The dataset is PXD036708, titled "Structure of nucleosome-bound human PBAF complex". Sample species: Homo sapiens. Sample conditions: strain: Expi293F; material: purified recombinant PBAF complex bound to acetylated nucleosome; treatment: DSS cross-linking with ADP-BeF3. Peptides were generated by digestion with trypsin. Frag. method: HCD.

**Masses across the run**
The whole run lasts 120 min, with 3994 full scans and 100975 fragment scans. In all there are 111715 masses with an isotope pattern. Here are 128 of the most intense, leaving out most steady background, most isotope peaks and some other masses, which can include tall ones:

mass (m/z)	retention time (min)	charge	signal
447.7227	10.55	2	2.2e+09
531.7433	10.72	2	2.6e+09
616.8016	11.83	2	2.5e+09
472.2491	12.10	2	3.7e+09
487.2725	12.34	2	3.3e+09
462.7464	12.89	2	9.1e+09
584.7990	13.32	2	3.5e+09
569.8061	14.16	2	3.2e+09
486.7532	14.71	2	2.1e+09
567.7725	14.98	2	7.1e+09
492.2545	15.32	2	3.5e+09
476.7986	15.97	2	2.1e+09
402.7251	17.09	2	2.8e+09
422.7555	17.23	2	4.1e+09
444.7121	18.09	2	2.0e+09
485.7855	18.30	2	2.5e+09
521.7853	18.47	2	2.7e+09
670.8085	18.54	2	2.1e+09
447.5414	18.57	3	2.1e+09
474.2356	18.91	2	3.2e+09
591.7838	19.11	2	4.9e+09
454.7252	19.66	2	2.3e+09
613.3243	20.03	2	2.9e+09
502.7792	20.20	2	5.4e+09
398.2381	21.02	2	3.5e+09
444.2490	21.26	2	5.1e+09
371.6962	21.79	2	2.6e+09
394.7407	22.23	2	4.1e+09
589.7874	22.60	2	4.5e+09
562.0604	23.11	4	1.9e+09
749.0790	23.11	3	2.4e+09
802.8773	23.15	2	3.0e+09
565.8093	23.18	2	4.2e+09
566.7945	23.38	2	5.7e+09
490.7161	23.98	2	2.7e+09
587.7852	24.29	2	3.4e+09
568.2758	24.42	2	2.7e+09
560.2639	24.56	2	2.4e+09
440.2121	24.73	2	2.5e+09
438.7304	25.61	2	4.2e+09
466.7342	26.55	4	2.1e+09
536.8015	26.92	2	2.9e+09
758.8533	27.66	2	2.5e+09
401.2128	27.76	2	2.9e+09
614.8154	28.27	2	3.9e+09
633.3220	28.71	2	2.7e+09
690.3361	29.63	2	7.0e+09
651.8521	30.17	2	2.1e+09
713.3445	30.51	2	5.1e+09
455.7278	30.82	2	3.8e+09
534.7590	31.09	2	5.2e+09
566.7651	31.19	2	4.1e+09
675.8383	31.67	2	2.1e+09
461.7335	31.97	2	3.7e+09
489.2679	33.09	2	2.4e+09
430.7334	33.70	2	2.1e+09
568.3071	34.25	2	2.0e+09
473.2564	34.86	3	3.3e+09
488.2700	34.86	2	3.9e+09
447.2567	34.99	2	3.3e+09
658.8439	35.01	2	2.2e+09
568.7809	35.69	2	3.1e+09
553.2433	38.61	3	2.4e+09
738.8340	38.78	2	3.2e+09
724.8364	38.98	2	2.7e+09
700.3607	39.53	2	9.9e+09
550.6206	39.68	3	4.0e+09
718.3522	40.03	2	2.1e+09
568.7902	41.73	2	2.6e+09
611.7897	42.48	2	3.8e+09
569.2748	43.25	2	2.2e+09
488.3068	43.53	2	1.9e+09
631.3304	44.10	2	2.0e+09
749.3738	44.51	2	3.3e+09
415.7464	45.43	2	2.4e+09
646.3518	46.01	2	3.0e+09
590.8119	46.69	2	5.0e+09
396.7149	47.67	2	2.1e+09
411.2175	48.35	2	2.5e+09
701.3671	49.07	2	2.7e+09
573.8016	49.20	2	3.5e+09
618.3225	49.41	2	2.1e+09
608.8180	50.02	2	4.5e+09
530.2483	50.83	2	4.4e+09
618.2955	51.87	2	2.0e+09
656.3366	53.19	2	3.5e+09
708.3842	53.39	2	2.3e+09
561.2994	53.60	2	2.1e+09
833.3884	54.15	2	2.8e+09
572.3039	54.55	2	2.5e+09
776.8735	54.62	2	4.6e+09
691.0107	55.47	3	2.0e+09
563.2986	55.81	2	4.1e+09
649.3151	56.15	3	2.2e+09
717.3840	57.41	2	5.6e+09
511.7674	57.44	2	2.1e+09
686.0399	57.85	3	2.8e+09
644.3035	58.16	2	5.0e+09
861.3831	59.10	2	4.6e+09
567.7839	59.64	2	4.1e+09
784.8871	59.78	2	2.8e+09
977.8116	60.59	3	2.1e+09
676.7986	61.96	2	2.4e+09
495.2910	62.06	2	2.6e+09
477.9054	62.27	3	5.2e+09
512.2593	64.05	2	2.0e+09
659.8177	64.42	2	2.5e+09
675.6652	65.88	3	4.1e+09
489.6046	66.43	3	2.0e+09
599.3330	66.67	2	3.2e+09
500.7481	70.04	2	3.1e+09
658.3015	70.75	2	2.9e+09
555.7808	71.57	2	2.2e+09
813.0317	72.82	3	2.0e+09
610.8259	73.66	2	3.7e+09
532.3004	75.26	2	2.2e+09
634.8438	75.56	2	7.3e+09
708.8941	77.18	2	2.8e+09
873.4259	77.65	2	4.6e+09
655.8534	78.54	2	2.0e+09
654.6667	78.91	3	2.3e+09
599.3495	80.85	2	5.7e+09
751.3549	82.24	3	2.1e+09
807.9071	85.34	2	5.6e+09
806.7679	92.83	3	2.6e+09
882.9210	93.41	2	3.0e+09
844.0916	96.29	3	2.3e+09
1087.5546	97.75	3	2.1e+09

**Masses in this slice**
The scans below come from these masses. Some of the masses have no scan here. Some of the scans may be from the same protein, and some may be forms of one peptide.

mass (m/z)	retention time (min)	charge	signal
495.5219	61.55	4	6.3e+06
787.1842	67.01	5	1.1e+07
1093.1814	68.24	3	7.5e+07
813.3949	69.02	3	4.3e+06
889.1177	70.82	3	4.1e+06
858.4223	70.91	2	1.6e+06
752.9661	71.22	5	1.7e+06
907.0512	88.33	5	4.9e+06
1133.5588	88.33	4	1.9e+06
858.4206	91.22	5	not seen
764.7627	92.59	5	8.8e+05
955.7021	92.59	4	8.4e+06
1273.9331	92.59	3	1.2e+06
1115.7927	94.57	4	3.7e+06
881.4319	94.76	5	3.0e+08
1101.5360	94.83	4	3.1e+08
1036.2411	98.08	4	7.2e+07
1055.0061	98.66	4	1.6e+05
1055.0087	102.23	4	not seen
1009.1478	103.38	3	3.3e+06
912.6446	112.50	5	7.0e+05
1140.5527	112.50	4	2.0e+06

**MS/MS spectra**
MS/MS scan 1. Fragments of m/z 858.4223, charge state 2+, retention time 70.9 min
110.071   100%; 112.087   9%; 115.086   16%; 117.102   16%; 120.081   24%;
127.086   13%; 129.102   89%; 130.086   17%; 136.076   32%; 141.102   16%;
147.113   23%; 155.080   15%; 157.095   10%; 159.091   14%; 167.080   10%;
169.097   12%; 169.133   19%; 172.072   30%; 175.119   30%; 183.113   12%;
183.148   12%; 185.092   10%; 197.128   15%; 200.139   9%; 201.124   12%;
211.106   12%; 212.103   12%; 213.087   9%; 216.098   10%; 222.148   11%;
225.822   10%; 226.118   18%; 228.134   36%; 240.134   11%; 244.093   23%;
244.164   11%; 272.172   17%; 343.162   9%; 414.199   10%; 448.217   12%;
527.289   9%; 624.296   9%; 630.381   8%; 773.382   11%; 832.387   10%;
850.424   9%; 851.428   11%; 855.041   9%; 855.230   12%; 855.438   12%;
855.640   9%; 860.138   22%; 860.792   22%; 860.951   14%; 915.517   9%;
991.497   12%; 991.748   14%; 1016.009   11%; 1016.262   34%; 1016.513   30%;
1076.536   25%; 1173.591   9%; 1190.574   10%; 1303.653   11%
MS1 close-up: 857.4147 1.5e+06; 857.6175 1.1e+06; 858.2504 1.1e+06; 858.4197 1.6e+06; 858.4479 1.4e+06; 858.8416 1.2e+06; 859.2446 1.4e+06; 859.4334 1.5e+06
Match: GNLEEEEWVRPVMK (0.80)
Protein: SWI/SNF complex subunit SMARCC2 (SMARCC2, Q8TAQ2), if the peptide is right
Fragment ions: 147.113: y1, 630.381: y5, 915.517: y7, 1173.591: y9, 172.072: b2, 414.199: b4, 129.102: y1-H2O, 130.086: y1-NH3, 112.087: R-NH3 immonium, 159.091: W immonium

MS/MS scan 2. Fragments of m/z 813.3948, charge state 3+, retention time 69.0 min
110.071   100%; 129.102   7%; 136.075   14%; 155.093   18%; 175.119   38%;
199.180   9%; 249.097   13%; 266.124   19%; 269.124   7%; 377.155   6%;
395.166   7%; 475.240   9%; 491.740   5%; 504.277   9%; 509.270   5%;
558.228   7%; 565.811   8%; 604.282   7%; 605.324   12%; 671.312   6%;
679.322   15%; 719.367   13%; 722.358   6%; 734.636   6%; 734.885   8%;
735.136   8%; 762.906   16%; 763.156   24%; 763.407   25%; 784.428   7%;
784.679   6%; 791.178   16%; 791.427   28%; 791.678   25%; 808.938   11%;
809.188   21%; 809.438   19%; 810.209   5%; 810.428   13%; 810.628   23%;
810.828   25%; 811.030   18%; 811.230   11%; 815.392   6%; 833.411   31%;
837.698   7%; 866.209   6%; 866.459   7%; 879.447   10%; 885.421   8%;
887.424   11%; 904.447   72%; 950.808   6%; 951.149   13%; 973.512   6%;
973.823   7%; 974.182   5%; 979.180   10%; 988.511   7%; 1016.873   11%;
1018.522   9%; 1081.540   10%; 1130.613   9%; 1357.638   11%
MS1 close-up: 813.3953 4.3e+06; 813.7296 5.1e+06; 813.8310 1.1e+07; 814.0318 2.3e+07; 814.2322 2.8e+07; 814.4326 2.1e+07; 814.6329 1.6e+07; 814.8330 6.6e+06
Match: NNASHVVYPVPGNLEEEEWVR (0.45)
Protein: SWI/SNF complex subunit SMARCC2 (SMARCC2, Q8TAQ2), if the peptide is right
Fragment ions: 175.119: y1, 1357.638: y11, 679.322: y11^2, 722.358: b7, 885.421: b8, 491.740: b9^2, 1081.540: b10, 269.124: int. PGN, 110.071: H immonium, 136.075: Y immonium

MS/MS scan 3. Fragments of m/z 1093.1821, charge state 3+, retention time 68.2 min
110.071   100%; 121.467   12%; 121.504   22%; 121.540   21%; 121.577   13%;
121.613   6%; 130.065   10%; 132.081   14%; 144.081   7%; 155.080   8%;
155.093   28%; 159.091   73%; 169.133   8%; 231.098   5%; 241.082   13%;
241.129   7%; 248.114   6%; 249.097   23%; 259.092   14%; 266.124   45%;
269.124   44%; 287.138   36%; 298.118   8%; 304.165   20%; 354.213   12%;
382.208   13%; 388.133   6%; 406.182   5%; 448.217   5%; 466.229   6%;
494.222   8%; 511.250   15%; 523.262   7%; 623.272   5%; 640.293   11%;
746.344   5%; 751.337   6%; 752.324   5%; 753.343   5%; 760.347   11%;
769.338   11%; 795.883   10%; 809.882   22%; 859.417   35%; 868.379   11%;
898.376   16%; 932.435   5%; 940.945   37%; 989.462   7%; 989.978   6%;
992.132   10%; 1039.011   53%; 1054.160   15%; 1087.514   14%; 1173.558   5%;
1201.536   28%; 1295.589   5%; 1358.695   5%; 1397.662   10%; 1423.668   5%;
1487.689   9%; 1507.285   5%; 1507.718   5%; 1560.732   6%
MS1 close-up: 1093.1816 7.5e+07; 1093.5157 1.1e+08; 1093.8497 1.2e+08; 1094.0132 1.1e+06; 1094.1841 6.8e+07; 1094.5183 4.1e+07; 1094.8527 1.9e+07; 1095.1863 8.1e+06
Match: HQGTVTEDKNNASHVVYPVPGNLEEEEWV (0.90)
Protein: SWI/SNF complex subunit SMARCC2 (SMARCC2, Q8TAQ2)
Fragment ions: 304.165: y2, 1201.536: y10, 1397.662: y12, 1560.732: y13, 266.124: b2, 523.262: b5, 753.343: b7, 868.379: b8, 1295.589: b12, 760.347: b14^2, 809.882: b15^2, 859.417: b16^2, 940.945: b17^2, 1039.011: b19^2, 1487.689: b27^2, 248.114: b2-H2O, 249.097: b2-NH3, 406.182: b4-H2O, 751.337: b14-H2O^2, 932.435: b17-NH3^2, 155.080: int. PG, 231.098: int. TE, 241.082: int. EE-H2O, 259.092: int. EE, 269.124: int. PGN, 382.208: int. PGNL, 388.133: int. EEE, 511.250: int. PGNLE, 640.293: int. PGNLEE, 110.071: H immonium, 159.091: W immonium

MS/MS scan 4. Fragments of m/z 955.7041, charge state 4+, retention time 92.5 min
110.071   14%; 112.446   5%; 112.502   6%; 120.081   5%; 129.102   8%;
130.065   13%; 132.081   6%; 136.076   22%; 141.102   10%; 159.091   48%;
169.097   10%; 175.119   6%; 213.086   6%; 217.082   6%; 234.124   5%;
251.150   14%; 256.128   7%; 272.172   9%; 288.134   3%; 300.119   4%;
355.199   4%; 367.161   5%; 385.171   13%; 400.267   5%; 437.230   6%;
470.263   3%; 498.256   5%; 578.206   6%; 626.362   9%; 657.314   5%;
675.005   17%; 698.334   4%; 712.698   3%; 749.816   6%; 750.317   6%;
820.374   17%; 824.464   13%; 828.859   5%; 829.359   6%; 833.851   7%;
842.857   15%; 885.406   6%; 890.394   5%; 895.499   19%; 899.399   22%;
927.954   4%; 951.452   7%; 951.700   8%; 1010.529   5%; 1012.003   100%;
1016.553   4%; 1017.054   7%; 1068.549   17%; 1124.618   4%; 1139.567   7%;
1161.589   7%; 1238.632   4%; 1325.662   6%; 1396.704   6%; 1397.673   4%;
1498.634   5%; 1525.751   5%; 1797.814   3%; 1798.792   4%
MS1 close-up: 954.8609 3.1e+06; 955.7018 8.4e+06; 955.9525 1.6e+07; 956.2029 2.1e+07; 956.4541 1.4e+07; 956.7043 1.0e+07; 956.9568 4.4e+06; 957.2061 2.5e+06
Match: LHWGYYPDSYDTWIPASEIEASVEDAPTPEKPR (0.90)
Protein: SWI/SNF complex subunit SMARCC2 (SMARCC2, Q8TAQ2)
Fragment ions: 175.119: y1, 272.172: y2, 400.267: y3, 626.362: y5, 824.464: y7, 895.499: y8, 1010.529: y9, 1139.567: y10, 1238.632: y11, 1325.662: y12, 1396.704: y13, 1525.751: y14, 927.954: y17^2, 1012.003: y19^2, 675.005: y19^3, 1068.549: y20^2, 712.698: y20^3, 1161.589: y21^2, 251.150: b2, 437.230: b3, 657.314: b5, 820.374: b6, 1498.634: b12, 749.816: b12^2, 842.857: b13^2, 1797.814: b14, 899.399: b14^2, 355.199: y6-H2O^2, 833.851: b13-H2O^2, 890.394: b14-H2O^2, 951.452: p-NH3^4, 141.102: int. PA-CO, 169.097: int. PA, 213.086: int. PD, 217.082: int. DT, 256.128: int. PAS, 288.134: int. TW, 300.119: int. PDS, 385.171: int. PASE, 498.256: int. PASEI, 578.206: int. PDSYD, 110.071: H immonium, 136.076: Y immonium, 159.091: W immonium, 750.317: b12^2 isotope, 951.700: p-NH3^4 isotope

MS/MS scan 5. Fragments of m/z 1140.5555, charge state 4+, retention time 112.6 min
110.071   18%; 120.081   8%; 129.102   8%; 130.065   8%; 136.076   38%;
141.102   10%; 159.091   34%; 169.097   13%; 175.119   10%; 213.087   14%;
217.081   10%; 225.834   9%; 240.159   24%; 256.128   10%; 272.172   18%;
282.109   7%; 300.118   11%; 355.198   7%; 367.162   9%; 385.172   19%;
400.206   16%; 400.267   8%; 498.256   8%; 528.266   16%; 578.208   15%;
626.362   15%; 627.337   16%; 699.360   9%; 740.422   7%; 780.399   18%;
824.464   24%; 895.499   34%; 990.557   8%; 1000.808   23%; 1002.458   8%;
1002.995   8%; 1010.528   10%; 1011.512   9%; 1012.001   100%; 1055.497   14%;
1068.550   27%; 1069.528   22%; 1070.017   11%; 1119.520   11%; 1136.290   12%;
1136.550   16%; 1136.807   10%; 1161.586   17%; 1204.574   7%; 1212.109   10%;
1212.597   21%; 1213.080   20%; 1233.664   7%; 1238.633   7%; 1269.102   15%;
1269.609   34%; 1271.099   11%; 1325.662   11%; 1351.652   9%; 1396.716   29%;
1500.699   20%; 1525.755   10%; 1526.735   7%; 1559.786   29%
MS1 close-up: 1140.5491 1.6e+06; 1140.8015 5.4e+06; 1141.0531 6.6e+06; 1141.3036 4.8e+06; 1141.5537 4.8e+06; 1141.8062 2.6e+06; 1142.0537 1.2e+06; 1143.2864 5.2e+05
Against scan 4, this peptide measures about 739.41 Da heavier. Recurring here: scan 4's y9, y11, y12, y13, y14, y19^2, y20^2 and y21^2. Shifted by that mass, divided by the ion's charge: that scan's b6 to 1559.786 (b12 here), b12^2 to 1119.520 (b18^2 here), b14^2 to 1269.102 (b20^2 here).
Match: RDKQVLLHWGYYPDSYDTWIPASEIEASVEDAPTPEKPR (0.90)
Protein: SWI/SNF complex subunit SMARCC2 (SMARCC2, Q8TAQ2)
Fragment ions: 175.119: y1, 272.172: y2, 400.267: y3, 626.362: y5, 824.464: y7, 895.499: y8, 1010.528: y9, 1238.633: y11, 1325.662: y12, 1396.716: y13, 1525.755: y14, 1012.001: y19^2, 1068.550: y20^2, 1161.586: y21^2, 1212.109: y22^2, 1269.609: y23^2, 1500.699: y27^2, 1000.808: y27^3, 1233.664: b10, 1559.786: b12, 780.399: b12^2, 1011.512: b16^2, 1119.520: b18^2, 1212.597: b19^2, 1269.102: b20^2, 355.198: y6-H2O^2, 1002.995: b16-NH3^2, 1136.290: p-NH3^4, 141.102: int. PA-CO, 169.097: int. PA, 213.087: int. PD, 217.081: int. DT, 256.128: int. PAS, 282.109: int. PDS-H2O, 300.118: int. PDS, 385.172: int. PASE, 498.256: int. PASEI, 578.208: int. PDSYD, 110.071: H immonium, 136.076: Y immonium, 159.091: W immonium, 1136.550: p-NH3^4 isotope, 1136.807: p-NH3^4 2nd isotope

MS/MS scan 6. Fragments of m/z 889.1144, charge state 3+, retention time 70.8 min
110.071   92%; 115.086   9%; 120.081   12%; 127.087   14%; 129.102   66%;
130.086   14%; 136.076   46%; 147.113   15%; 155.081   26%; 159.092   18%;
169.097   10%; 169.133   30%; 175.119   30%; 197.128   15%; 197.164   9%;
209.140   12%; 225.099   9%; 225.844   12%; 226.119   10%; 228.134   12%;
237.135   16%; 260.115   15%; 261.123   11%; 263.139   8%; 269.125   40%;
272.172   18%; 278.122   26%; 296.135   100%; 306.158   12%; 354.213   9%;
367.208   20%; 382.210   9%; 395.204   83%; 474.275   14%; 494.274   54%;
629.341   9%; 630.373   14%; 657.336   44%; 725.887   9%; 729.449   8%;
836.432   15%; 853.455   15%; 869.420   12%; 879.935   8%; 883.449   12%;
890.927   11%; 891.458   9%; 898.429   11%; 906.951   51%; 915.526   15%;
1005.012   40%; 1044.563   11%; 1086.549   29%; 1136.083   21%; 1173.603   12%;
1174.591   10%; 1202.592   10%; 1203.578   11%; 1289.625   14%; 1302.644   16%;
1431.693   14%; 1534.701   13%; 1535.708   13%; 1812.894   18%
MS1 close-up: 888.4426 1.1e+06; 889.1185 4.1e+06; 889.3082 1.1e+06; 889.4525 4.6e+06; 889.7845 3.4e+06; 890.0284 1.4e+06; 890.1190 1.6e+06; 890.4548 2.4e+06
Match: ASHVVYPVPGNLEEEEWVRPVMK (0.99)
Protein: SWI/SNF complex subunit SMARCC2 (SMARCC2, Q8TAQ2)
Fragment ions: 147.113: y1, 474.275: y4, 630.373: y5, 729.449: y6, 915.526: y7, 1044.563: y8, 1173.603: y9, 1302.644: y10, 1431.693: y11, 1812.894: y15, 906.951: y15^2, 1005.012: y17^2, 1086.549: y18^2, 1136.083: y19^2, 836.432: y21^3, 296.135: b3, 395.204: b4, 494.274: b5, 657.336: b6, 853.455: b8, 129.102: y1-H2O, 130.086: y1-NH3, 898.429: y15-NH3^2, 278.122: b3-H2O, 367.208: a4, 629.341: a6, 883.449: p-NH3^3, 127.087: int. PG-CO, 155.081: int. PG, 169.133: int. PV-CO, 197.128: int. PV, 209.140: int. HV-CO, 225.099: int. SH, 228.134: int. NL, 237.135: int. HV, 261.123: int. YP, 263.139: int. VY, 269.125: int. PGN, 382.210: int. PGNL, 110.071: H immonium, 136.076: Y immonium, 159.092: W immonium

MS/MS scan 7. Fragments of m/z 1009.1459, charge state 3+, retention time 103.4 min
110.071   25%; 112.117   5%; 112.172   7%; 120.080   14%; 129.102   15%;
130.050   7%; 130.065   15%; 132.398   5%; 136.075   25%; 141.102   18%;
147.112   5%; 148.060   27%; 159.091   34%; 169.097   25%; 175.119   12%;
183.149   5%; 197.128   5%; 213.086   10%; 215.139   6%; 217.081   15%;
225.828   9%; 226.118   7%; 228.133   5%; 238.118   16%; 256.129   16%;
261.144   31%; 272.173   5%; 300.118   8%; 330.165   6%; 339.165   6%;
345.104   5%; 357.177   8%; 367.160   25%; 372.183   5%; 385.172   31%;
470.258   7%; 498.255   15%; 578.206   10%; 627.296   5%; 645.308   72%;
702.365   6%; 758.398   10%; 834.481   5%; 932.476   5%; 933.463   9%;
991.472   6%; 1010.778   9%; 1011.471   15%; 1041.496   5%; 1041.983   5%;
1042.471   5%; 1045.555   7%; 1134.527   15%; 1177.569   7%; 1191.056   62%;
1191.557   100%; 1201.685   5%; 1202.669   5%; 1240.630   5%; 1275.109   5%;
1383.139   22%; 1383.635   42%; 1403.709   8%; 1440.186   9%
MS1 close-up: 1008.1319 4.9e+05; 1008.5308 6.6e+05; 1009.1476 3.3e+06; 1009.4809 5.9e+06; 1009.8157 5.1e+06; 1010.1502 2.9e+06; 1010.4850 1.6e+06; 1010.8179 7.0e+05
Match: DKQVLLHWGYYPDSYDTWIPASEIE (0.90)
Protein: SWI/SNF complex subunit SMARCC2 (SMARCC2, Q8TAQ2)
Fragment ions: 148.060: y1, 261.144: y2, 645.308: y6, 758.398: y7, 372.183: b3, 834.481: b7, 1240.630: b10, 1403.709: b11, 702.365: b11^2, 933.463: b15^2, 1041.496: b17^2, 1134.527: b18^2, 1191.056: b19^2, 1275.109: b21^2, 1383.139: b23^2, 130.050: y1-H2O, 627.296: y6-H2O, 226.118: b2-H2O, 141.102: int. PA-CO, 169.097: int. PA, 213.086: int. PD, 217.081: int. DT, 228.133: int. QV, 238.118: int. PAS-H2O, 256.129: int. PAS, 300.118: int. PDS, 330.165: int. SEI, 385.172: int. PASE, 498.255: int. PASEI, 578.206: int. PDSYD, 110.071: H immonium, 136.075: Y immonium, 159.091: W immonium, 1191.557: b19^2 isotope, 1383.635: b23^2 isotope

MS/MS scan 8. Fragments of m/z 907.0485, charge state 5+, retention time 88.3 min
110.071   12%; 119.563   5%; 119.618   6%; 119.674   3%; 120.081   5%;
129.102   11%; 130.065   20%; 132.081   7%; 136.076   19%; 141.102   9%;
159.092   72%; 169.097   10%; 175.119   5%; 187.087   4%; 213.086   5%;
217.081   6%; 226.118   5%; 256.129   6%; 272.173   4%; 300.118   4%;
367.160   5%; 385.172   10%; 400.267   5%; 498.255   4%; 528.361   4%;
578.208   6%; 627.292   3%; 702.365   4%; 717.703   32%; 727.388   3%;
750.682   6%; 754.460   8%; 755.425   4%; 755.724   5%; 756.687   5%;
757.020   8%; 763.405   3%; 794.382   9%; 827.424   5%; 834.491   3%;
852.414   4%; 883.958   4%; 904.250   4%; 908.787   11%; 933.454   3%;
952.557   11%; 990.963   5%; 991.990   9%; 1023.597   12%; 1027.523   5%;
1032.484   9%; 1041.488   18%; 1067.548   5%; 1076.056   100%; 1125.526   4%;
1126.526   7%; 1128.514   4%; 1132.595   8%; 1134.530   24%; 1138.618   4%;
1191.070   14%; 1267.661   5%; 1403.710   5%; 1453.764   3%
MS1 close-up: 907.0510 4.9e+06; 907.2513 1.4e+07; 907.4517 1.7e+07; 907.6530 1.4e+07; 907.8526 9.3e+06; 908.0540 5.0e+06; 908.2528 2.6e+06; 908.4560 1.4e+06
Compared with scan 7, this peptide measures about 1505.79 Da heavier. Recurring here: that scan's b7, b11, b11^2, b15^2, b17^2, b18^2 and b19^2.
Match: DKQVLLHWGYYPDSYDTWIPASEIEASVEDAPTPEKPRK (0.99)
Protein: SWI/SNF complex subunit SMARCC2 (SMARCC2, Q8TAQ2)
Fragment ions: 400.267: y3, 528.361: y4, 754.460: y6, 952.557: y8, 1023.597: y9, 1138.618: y10, 1267.661: y11, 1453.764: y13, 727.388: y13^2, 827.424: y15^2, 883.958: y16^2, 991.990: y18^2, 1027.523: y19^2, 1076.056: y20^2, 717.703: y20^3, 1132.595: y21^2, 834.491: b7, 1403.710: b11, 702.365: b11^2, 933.454: b15^2, 990.963: b16^2, 1041.488: b17^2, 1134.530: b18^2, 756.687: b18^3, 1191.070: b19^2, 794.382: b19^3, 129.102: y1-H2O, 1067.548: y20-NH3^2, 226.118: b2-H2O, 1032.484: b17-H2O^2, 1125.526: b18-H2O^2, 141.102: int. PA-CO, 169.097: int. PA, 213.086: int. PD, 217.081: int. DT, 256.129: int. PAS, 300.118: int. PDS, 385.172: int. PASE, 498.255: int. PASEI, 578.208: int. PDSYD, 110.071: H immonium, 136.076: Y immonium, 159.092: W immonium, 757.020: b18^3 isotope

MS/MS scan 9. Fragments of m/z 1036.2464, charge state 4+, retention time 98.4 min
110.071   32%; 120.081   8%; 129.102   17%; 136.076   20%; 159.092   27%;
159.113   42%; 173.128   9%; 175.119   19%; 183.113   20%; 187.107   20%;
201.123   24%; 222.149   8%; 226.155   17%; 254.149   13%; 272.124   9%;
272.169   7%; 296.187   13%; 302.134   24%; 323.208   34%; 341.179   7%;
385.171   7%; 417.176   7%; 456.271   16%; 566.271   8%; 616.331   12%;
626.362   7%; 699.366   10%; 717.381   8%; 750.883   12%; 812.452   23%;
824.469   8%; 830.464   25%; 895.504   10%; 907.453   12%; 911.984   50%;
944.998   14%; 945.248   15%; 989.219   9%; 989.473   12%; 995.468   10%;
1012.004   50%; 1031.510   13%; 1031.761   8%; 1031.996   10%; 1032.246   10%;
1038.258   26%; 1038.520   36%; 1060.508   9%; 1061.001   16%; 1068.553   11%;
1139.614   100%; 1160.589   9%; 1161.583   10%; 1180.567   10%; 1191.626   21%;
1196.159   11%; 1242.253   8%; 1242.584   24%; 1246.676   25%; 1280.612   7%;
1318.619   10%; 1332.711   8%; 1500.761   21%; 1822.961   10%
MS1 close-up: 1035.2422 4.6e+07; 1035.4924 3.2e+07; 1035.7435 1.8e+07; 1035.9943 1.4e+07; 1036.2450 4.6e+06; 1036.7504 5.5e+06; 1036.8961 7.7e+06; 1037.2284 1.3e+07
Match: QVLLHWGYYPD[Dehydrated]SYDTWIPASEIEASVEDAPTPEKPR (0.10); QVLLHWGYYPDSYD[Dehydrated]TWIPASEIEASVEDAPTPEKPR (0.10); QVLLHWGYYPDSYDT[Dehydrated]WIPASEIEASVEDAPTPEKPR (0.10); QVLLHWGYYPDS[Dehydrated]YDTWIPASEIEASVEDAPTPEKPR (0.10)
Too few site-determining ions to place the modification firmly.
Protein: SWI/SNF complex subunit SMARCC2 (SMARCC2, Q8TAQ2), if the peptide is right
Fragment ions under the best match: 175.119: y1, 272.169: y2, 626.362: y5, 824.469: y7, 895.504: y8, 1012.004: y19^2, 1068.553: y20^2, 1161.583: y21^2, 296.187: b5^2, 1160.589: b9, 1060.508: b17^2, 323.208: b3-H2O, 1031.761: p-H2O^4, 1031.996: p-NH3^4, 385.171: int. PASE, 110.071: H immonium, 136.076: Y immonium, 159.092: W immonium, 1032.246: p-NH3^4 isotope, 1061.001: b17^2 isotope

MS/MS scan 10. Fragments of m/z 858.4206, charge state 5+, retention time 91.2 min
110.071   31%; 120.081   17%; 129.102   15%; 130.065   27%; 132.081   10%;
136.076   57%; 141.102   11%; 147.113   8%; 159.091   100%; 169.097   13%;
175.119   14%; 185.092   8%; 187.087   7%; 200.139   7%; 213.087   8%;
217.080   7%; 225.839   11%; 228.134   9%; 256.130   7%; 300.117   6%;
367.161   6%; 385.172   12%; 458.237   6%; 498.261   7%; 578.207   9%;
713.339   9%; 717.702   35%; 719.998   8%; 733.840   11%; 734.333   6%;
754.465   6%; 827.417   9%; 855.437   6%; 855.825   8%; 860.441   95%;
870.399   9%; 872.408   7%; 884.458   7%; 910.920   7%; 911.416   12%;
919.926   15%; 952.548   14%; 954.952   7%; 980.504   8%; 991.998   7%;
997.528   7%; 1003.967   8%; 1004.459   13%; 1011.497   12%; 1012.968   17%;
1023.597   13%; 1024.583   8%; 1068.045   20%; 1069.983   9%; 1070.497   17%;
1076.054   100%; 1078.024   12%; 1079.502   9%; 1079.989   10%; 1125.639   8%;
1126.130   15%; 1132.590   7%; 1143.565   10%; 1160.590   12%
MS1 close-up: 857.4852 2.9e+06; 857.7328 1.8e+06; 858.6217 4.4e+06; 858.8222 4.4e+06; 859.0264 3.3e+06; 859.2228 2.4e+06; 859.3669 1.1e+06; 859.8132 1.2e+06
Against scan 8, the neutral mass is about 243.14 Da lighter. The peaks in common include scan 8's y6, y8, y9, y15^2, y18^2, y20^2, y20^3 and y21^2. Moved by the same mass, divided by the ion's charge: that scan's b11 to 1160.590 (b9 here), b17^2 to 919.926 (b15^2 here), b18^2 to 1012.968 (b16^2 here).
Match: QVLLHWGYYPDSYDTWIPASEIEASVEDAPTPEKPRK (0.90)
Protein: SWI/SNF complex subunit SMARCC2 (SMARCC2, Q8TAQ2)
Fragment ions: 147.113: y1, 754.465: y6, 952.548: y8, 1023.597: y9, 827.417: y15^2, 991.998: y18^2, 1076.054: y20^2, 717.702: y20^3, 1132.590: y21^2, 228.134: b2, 997.528: b8, 1160.590: b9, 919.926: b15^2, 1012.968: b16^2, 129.102: y1-H2O, 980.504: b8-NH3, 1143.565: b9-NH3, 910.920: b15-H2O^2, 911.416: b15-NH3^2, 1003.967: b16-H2O^2, 1004.459: b16-NH3^2, 200.139: a2, 141.102: int. PA-CO, 169.097: int. PA, 185.092: int. PD-CO, 213.087: int. PD, 217.080: int. DT, 256.130: int. PAS, 300.117: int. PDS, 385.172: int. PASE, 578.207: int. PDSYD, 110.071: H immonium, 136.076: Y immonium, 159.091: W immonium

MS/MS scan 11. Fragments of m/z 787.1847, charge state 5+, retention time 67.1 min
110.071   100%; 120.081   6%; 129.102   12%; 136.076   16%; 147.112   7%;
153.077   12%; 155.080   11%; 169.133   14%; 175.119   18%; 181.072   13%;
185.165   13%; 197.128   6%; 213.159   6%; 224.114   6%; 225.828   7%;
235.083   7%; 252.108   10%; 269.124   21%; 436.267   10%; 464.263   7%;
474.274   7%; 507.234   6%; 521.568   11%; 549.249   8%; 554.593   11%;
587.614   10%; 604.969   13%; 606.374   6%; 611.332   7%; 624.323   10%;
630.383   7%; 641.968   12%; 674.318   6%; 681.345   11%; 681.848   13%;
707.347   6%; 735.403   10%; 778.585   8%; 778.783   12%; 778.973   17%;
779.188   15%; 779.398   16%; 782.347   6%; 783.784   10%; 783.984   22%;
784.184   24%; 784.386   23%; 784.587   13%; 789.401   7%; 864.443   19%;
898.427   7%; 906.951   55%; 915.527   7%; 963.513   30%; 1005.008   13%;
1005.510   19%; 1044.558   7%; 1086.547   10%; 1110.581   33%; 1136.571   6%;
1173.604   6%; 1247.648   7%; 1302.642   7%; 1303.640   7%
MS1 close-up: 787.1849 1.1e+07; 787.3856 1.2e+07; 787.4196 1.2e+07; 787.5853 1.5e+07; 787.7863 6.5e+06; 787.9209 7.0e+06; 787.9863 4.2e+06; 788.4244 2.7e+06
Match: [Carbamyl]-HQGTVTEDKNNASHVVYPVPGNLEEEEWVRPVMK (0.35)
Protein: SWI/SNF complex subunit SMARCC2 (SMARCC2, Q8TAQ2), if the peptide is right
Fragment ions: 147.112: y1, 474.274: y4, 630.383: y5, 915.527: y7, 1044.558: y8, 1173.604: y9, 1302.642: y10, 906.951: y15^2, 604.969: y15^3, 1005.008: y17^2, 1086.547: y18^2, 181.072: b1, 521.568: b14^3, 554.593: b15^3, 587.614: b16^3, 641.968: b17^3, 674.318: b18^3, 707.347: b19^3, 129.102: y1-H2O, 898.427: y15-NH3^2, 549.249: b5-NH3, 153.077: a1, 783.784: p-NH3^5, 155.080: int. PG, 169.133: int. PV-CO, 197.128: int. PV, 269.124: int. PGN, 110.071: H immonium, 136.076: Y immonium, 783.984: p-NH3^5 isotope, 784.184: p-NH3^5 2nd isotope, 784.386: p-NH3^5 3rd isotope, 1005.510: y17^2 isotope, 1303.640: y10 isotope

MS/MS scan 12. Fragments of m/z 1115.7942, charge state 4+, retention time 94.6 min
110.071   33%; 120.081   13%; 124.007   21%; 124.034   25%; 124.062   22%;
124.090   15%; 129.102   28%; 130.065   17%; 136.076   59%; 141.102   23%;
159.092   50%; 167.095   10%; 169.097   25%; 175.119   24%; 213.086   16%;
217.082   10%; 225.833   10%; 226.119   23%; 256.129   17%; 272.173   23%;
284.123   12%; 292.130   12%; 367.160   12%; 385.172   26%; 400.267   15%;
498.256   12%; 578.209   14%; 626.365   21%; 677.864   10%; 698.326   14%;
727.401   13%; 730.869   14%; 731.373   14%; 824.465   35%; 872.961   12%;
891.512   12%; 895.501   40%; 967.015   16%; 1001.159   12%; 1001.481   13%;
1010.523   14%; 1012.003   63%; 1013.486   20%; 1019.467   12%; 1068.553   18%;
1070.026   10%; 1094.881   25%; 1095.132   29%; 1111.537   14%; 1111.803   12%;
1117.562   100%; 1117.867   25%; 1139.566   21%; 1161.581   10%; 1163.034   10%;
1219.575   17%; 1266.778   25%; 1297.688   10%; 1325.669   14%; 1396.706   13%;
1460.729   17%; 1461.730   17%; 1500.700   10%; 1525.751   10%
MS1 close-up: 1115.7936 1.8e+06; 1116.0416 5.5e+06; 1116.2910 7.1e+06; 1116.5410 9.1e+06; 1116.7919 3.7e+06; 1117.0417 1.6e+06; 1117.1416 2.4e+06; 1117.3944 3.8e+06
Match: DK[Carbamidomethyl]QVLLHWGYYPDSYDTWIPASEIEASVEDAPTPEKPR (0.25); DKQVLLH[Carbamidomethyl]WGYYPDSYDTWIPASEIEASVEDAPTPEKPR (0.05)
Too few site-determining ions to place the modification firmly.
Protein: SWI/SNF complex subunit SMARCC2 (SMARCC2, Q8TAQ2), if the peptide is right
Fragment ions under the best match: 175.119: y1, 272.173: y2, 400.267: y3, 626.365: y5, 727.401: y6, 824.465: y7, 895.501: y8, 1010.523: y9, 1139.566: y10, 1325.669: y12, 1396.706: y13, 1525.751: y14, 1012.003: y19^2, 1068.553: y20^2, 1161.581: y21^2, 1500.700: y27^2, 891.512: b7, 1297.688: b10, 1460.729: b11, 730.869: b11^2, 1019.467: b16^2, 1163.034: b18^2, 1219.575: b19^2, 284.123: b2-NH3, 256.129: b4-NH3^2, 1117.562: b9-NH3, 1111.537: p-NH3^4, 141.102: int. PA-CO, 169.097: int. PA, 213.086: int. PD, 217.082: int. DT, 385.172: int. PASE, 498.256: int. PASEI, 578.209: int. PDSYD, 110.071: H immonium, 136.076: Y immonium, 159.092: W immonium, 731.373: b11^2 isotope, 1461.730: b11 isotope

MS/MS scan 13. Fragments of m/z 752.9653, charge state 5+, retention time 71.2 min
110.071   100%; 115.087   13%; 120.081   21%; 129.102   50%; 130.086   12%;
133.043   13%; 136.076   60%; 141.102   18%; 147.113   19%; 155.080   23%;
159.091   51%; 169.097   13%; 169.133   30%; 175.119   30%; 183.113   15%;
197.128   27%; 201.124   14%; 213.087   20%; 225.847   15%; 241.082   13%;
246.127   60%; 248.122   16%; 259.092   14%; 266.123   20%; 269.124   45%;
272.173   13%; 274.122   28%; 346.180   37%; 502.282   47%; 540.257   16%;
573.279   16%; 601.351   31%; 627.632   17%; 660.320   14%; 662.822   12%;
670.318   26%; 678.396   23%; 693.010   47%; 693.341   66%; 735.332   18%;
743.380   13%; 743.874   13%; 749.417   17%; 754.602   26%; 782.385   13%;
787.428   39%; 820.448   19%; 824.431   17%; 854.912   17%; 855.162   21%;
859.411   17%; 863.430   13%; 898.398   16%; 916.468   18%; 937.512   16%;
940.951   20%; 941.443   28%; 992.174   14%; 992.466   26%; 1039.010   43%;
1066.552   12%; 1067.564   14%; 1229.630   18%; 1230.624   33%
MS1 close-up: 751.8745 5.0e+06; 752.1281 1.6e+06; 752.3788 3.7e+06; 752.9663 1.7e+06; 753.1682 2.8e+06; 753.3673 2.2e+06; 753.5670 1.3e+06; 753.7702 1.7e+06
Compared with scan 3, the neutral mass is about 483.27 Da heavier. The peaks in common include that scan's b2, b16^2, b17^2 and b19^2. Moved by the same mass: scan 3's y2 to 787.428 (y6 here).
Match: HQGTVTEDKNNASHVVYPVPGNLEEEEWVRPVM (0.90)
Protein: SWI/SNF complex subunit SMARCC2 (SMARCC2, Q8TAQ2)
Fragment ions: 346.180: y3, 502.282: y4, 601.351: y5, 787.428: y6, 916.468: y7, 266.123: b2, 540.257: b15^3, 859.411: b16^2, 573.279: b16^3, 940.951: b17^2, 627.632: b17^3, 1039.010: b19^2, 693.010: b19^3, 782.385: b22^3, 1229.630: b23^2, 735.332: b7-H2O, 269.124: int. PGN, 110.071: H immonium, 136.076: Y immonium, 159.091: W immonium, 693.341: b19^3 isotope

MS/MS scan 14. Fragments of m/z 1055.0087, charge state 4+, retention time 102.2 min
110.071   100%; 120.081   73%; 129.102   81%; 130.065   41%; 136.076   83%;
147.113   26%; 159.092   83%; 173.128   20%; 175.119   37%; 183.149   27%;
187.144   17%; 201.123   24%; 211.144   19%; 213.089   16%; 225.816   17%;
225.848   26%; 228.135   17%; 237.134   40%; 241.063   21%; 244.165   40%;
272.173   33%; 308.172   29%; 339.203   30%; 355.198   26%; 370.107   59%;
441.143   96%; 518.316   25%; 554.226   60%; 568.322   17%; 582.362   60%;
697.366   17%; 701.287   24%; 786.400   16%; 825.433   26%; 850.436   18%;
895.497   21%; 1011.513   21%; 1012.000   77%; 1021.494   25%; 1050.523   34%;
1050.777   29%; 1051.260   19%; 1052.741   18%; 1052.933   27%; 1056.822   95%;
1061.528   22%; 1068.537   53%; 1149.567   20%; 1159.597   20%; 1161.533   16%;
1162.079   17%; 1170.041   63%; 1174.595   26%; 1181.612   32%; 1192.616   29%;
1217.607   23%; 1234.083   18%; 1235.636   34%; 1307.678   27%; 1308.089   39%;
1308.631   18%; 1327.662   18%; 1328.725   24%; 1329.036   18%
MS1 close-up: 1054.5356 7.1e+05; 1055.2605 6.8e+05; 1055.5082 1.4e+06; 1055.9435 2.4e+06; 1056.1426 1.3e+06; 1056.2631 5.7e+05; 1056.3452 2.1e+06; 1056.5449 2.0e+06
Match: QVLLH[Carbamidomethyl]WGYYPDSYDTWIPASEIEASVEDAPTPEKPR (0.30)
Protein: SWI/SNF complex subunit SMARCC2 (SMARCC2, Q8TAQ2), if the peptide is right
Fragment ions: 175.119: y1, 272.173: y2, 895.497: y8, 1012.000: y19^2, 1068.537: y20^2, 228.135: b2, 1217.607: b9, 1308.631: y12-NH3, 355.198: int. PEK, 110.071: H immonium, 136.076: Y immonium, 159.092: W immonium

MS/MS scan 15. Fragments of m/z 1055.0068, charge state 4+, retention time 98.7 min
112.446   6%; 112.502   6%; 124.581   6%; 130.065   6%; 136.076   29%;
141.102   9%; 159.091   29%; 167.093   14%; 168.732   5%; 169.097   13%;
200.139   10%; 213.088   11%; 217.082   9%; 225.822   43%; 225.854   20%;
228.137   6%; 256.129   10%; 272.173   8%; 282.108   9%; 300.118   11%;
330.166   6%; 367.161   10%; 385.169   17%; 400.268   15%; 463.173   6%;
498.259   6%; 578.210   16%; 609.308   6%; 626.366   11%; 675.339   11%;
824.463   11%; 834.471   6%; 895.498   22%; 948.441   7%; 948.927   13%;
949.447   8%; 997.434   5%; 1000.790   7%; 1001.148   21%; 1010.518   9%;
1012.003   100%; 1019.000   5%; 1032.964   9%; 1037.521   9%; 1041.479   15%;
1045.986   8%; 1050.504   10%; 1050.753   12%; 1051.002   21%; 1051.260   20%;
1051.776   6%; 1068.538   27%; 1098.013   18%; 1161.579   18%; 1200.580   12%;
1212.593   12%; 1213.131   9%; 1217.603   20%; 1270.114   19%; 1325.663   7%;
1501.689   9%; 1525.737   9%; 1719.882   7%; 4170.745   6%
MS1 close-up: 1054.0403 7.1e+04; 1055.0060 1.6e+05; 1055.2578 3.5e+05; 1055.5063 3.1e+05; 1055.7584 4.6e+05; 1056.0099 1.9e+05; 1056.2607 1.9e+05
Match: QVLLH[Carbamidomethyl]WGYYPDSYDTWIPASEIEASVEDAPTPEKPR (0.35)
Protein: SWI/SNF complex subunit SMARCC2 (SMARCC2, Q8TAQ2), if the peptide is right
Fragment ions: 272.173: y2, 400.268: y3, 626.366: y5, 824.463: y7, 895.498: y8, 1010.518: y9, 1325.663: y12, 1525.737: y14, 1012.003: y19^2, 1068.538: y20^2, 1161.579: y21^2, 1000.790: y27^3, 228.137: b2, 834.471: b6, 1217.603: b9, 609.308: b9^2, 948.441: b15^2, 1041.479: b16^2, 1098.013: b17^2, 1037.521: b8-NH3, 1200.580: b9-NH3, 1032.964: b16-NH3^2, 200.139: a2, 1050.504: p-H2O^4, 1050.753: p-NH3^4, 141.102: int. PA-CO, 169.097: int. PA, 213.088: int. PD, 217.082: int. DT, 256.129: int. PAS, 282.108: int. PDS-H2O, 300.118: int. PDS, 330.166: int. SEI, 385.169: int. PASE, 498.259: int. PASEI, 578.210: int. PDSYD, 136.076: Y immonium, 159.091: W immonium, 1051.002: p-NH3^4 isotope, 1051.260: p-NH3^4 2nd isotope

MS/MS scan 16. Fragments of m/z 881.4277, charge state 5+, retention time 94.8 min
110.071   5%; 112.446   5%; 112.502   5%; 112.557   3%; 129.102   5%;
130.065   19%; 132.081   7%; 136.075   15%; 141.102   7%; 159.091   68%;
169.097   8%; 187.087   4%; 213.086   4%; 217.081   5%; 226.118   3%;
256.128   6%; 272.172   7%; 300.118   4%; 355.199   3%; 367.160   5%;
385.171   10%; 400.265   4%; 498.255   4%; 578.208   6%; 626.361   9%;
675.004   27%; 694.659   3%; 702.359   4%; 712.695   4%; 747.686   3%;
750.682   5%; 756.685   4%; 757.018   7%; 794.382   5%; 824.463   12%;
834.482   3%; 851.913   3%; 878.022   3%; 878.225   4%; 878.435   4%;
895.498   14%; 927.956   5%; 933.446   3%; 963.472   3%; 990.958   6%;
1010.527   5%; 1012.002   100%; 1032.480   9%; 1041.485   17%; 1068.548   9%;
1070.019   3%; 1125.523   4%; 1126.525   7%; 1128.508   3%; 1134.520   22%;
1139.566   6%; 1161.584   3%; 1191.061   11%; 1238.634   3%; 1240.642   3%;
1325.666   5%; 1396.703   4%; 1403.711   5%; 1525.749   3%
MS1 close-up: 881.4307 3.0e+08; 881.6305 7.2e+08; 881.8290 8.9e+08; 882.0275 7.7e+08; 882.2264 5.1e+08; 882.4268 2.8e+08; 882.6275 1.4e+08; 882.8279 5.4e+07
Compared with scan 8, this peptide measures about 128.10 Da lighter. Shared peaks include scan 8's b11^2, b15^2, b16^2, b17^2, b18^2, b18^3, b19^2 and b19^3. Shifted by that mass: scan 8's y4 to 400.265 (y3 here), y6 to 626.361 (y5 here), y8 to 824.463 (y7 here), y9 to 895.498 (y8 here), y10 to 1010.527 (y9 here).
Match: DKQVLLHWGYYPDSYDTWIPASEIEASVEDAPTPEKPR (0.99)
Protein: SWI/SNF complex subunit SMARCC2 (SMARCC2, Q8TAQ2)
Fragment ions: 272.172: y2, 400.265: y3, 626.361: y5, 824.463: y7, 895.498: y8, 1010.527: y9, 1139.566: y10, 1238.634: y11, 1325.666: y12, 1396.703: y13, 1525.749: y14, 927.956: y17^2, 963.472: y18^2, 1012.002: y19^2, 675.004: y19^3, 1068.548: y20^2, 712.695: y20^3, 1161.584: y21^2, 834.482: b7, 1240.642: b10, 1403.711: b11, 702.359: b11^2, 851.913: b14^2, 933.446: b15^2, 990.958: b16^2, 1041.485: b17^2, 694.659: b17^3, 1134.520: b18^2, 756.685: b18^3, 1191.061: b19^2, 794.382: b19^3, 355.199: y6-H2O^2, 226.118: b2-H2O, 1032.480: b17-H2O^2, 1125.523: b18-H2O^2, 878.022: p-NH3^5, 141.102: int. PA-CO, 169.097: int. PA, 213.086: int. PD, 217.081: int. DT, 256.128: int. PAS, 300.118: int. PDS, 385.171: int. PASE, 498.255: int. PASEI, 578.208: int. PDSYD, 110.071: H immonium, 136.075: Y immonium, 159.091: W immonium, 757.018: b18^3 isotope, 878.225: p-NH3^5 isotope

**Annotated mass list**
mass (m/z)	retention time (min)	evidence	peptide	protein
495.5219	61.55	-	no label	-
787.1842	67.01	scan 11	[Carbamyl]-HQGTVTEDKNNASHVVYPVPGNLEEEEWVRPVMK (only a guess)	SMARCC2, if the peptide is right
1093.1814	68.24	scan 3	HQGTVTEDKNNASHVVYPVPGNLEEEEWV	SMARCC2
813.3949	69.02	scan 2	NNASHVVYPVPGNLEEEEWVR (only a guess)	SMARCC2, if the peptide is right
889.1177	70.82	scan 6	ASHVVYPVPGNLEEEEWVRPVMK	SMARCC2
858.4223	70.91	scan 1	GNLEEEEWVRPVMK (uncertain)	SMARCC2, if the peptide is right
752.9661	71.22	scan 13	HQGTVTEDKNNASHVVYPVPGNLEEEEWVRPVM	SMARCC2
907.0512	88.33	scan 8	DKQVLLHWGYYPDSYDTWIPASEIEASVEDAPTPEKPRK	SMARCC2
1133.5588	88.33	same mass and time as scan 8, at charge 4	DKQVLLHWGYYPDSYDTWIPASEIEASVEDAPTPEKPRK	SMARCC2
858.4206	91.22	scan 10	QVLLHWGYYPDSYDTWIPASEIEASVEDAPTPEKPRK	SMARCC2
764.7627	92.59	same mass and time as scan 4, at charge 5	LHWGYYPDSYDTWIPASEIEASVEDAPTPEKPR	SMARCC2
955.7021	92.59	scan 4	LHWGYYPDSYDTWIPASEIEASVEDAPTPEKPR	SMARCC2
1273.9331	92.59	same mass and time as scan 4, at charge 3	LHWGYYPDSYDTWIPASEIEASVEDAPTPEKPR	SMARCC2
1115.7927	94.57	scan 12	DK[Carbamidomethyl]QVLLHWGYYPDSYDTWIPASEIEASVEDAPTPEKPR (only a guess)	SMARCC2, if the peptide is right
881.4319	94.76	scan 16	DKQVLLHWGYYPDSYDTWIPASEIEASVEDAPTPEKPR	SMARCC2
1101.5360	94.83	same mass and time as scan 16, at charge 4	DKQVLLHWGYYPDSYDTWIPASEIEASVEDAPTPEKPR	SMARCC2
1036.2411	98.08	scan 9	QVLLHWGYYPD[Dehydrated]SYDTWIPASEIEASVEDAPTPEKPR (only a guess)	SMARCC2, if the peptide is right
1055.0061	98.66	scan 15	QVLLH[Carbamidomethyl]WGYYPDSYDTWIPASEIEASVEDAPTPEKPR (only a guess)	SMARCC2, if the peptide is right
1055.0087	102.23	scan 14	QVLLH[Carbamidomethyl]WGYYPDSYDTWIPASEIEASVEDAPTPEKPR (only a guess)	SMARCC2, if the peptide is right
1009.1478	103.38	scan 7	DKQVLLHWGYYPDSYDTWIPASEIE	SMARCC2
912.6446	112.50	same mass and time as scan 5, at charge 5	RDKQVLLHWGYYPDSYDTWIPASEIEASVEDAPTPEKPR	SMARCC2
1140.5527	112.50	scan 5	RDKQVLLHWGYYPDSYDTWIPASEIEASVEDAPTPEKPR	SMARCC2

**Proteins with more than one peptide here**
- Scans 3, 4, 5, 6, 7, 8, 10, 13 and 16: 9 peptides of SWI/SNF complex subunit SMARCC2 (SMARCC2, Q8TAQ2). These scans cover residues 163-236 of its 1214 residues. Scans 1, 2, 9, 11, 12, 14 and 15 may belong here too.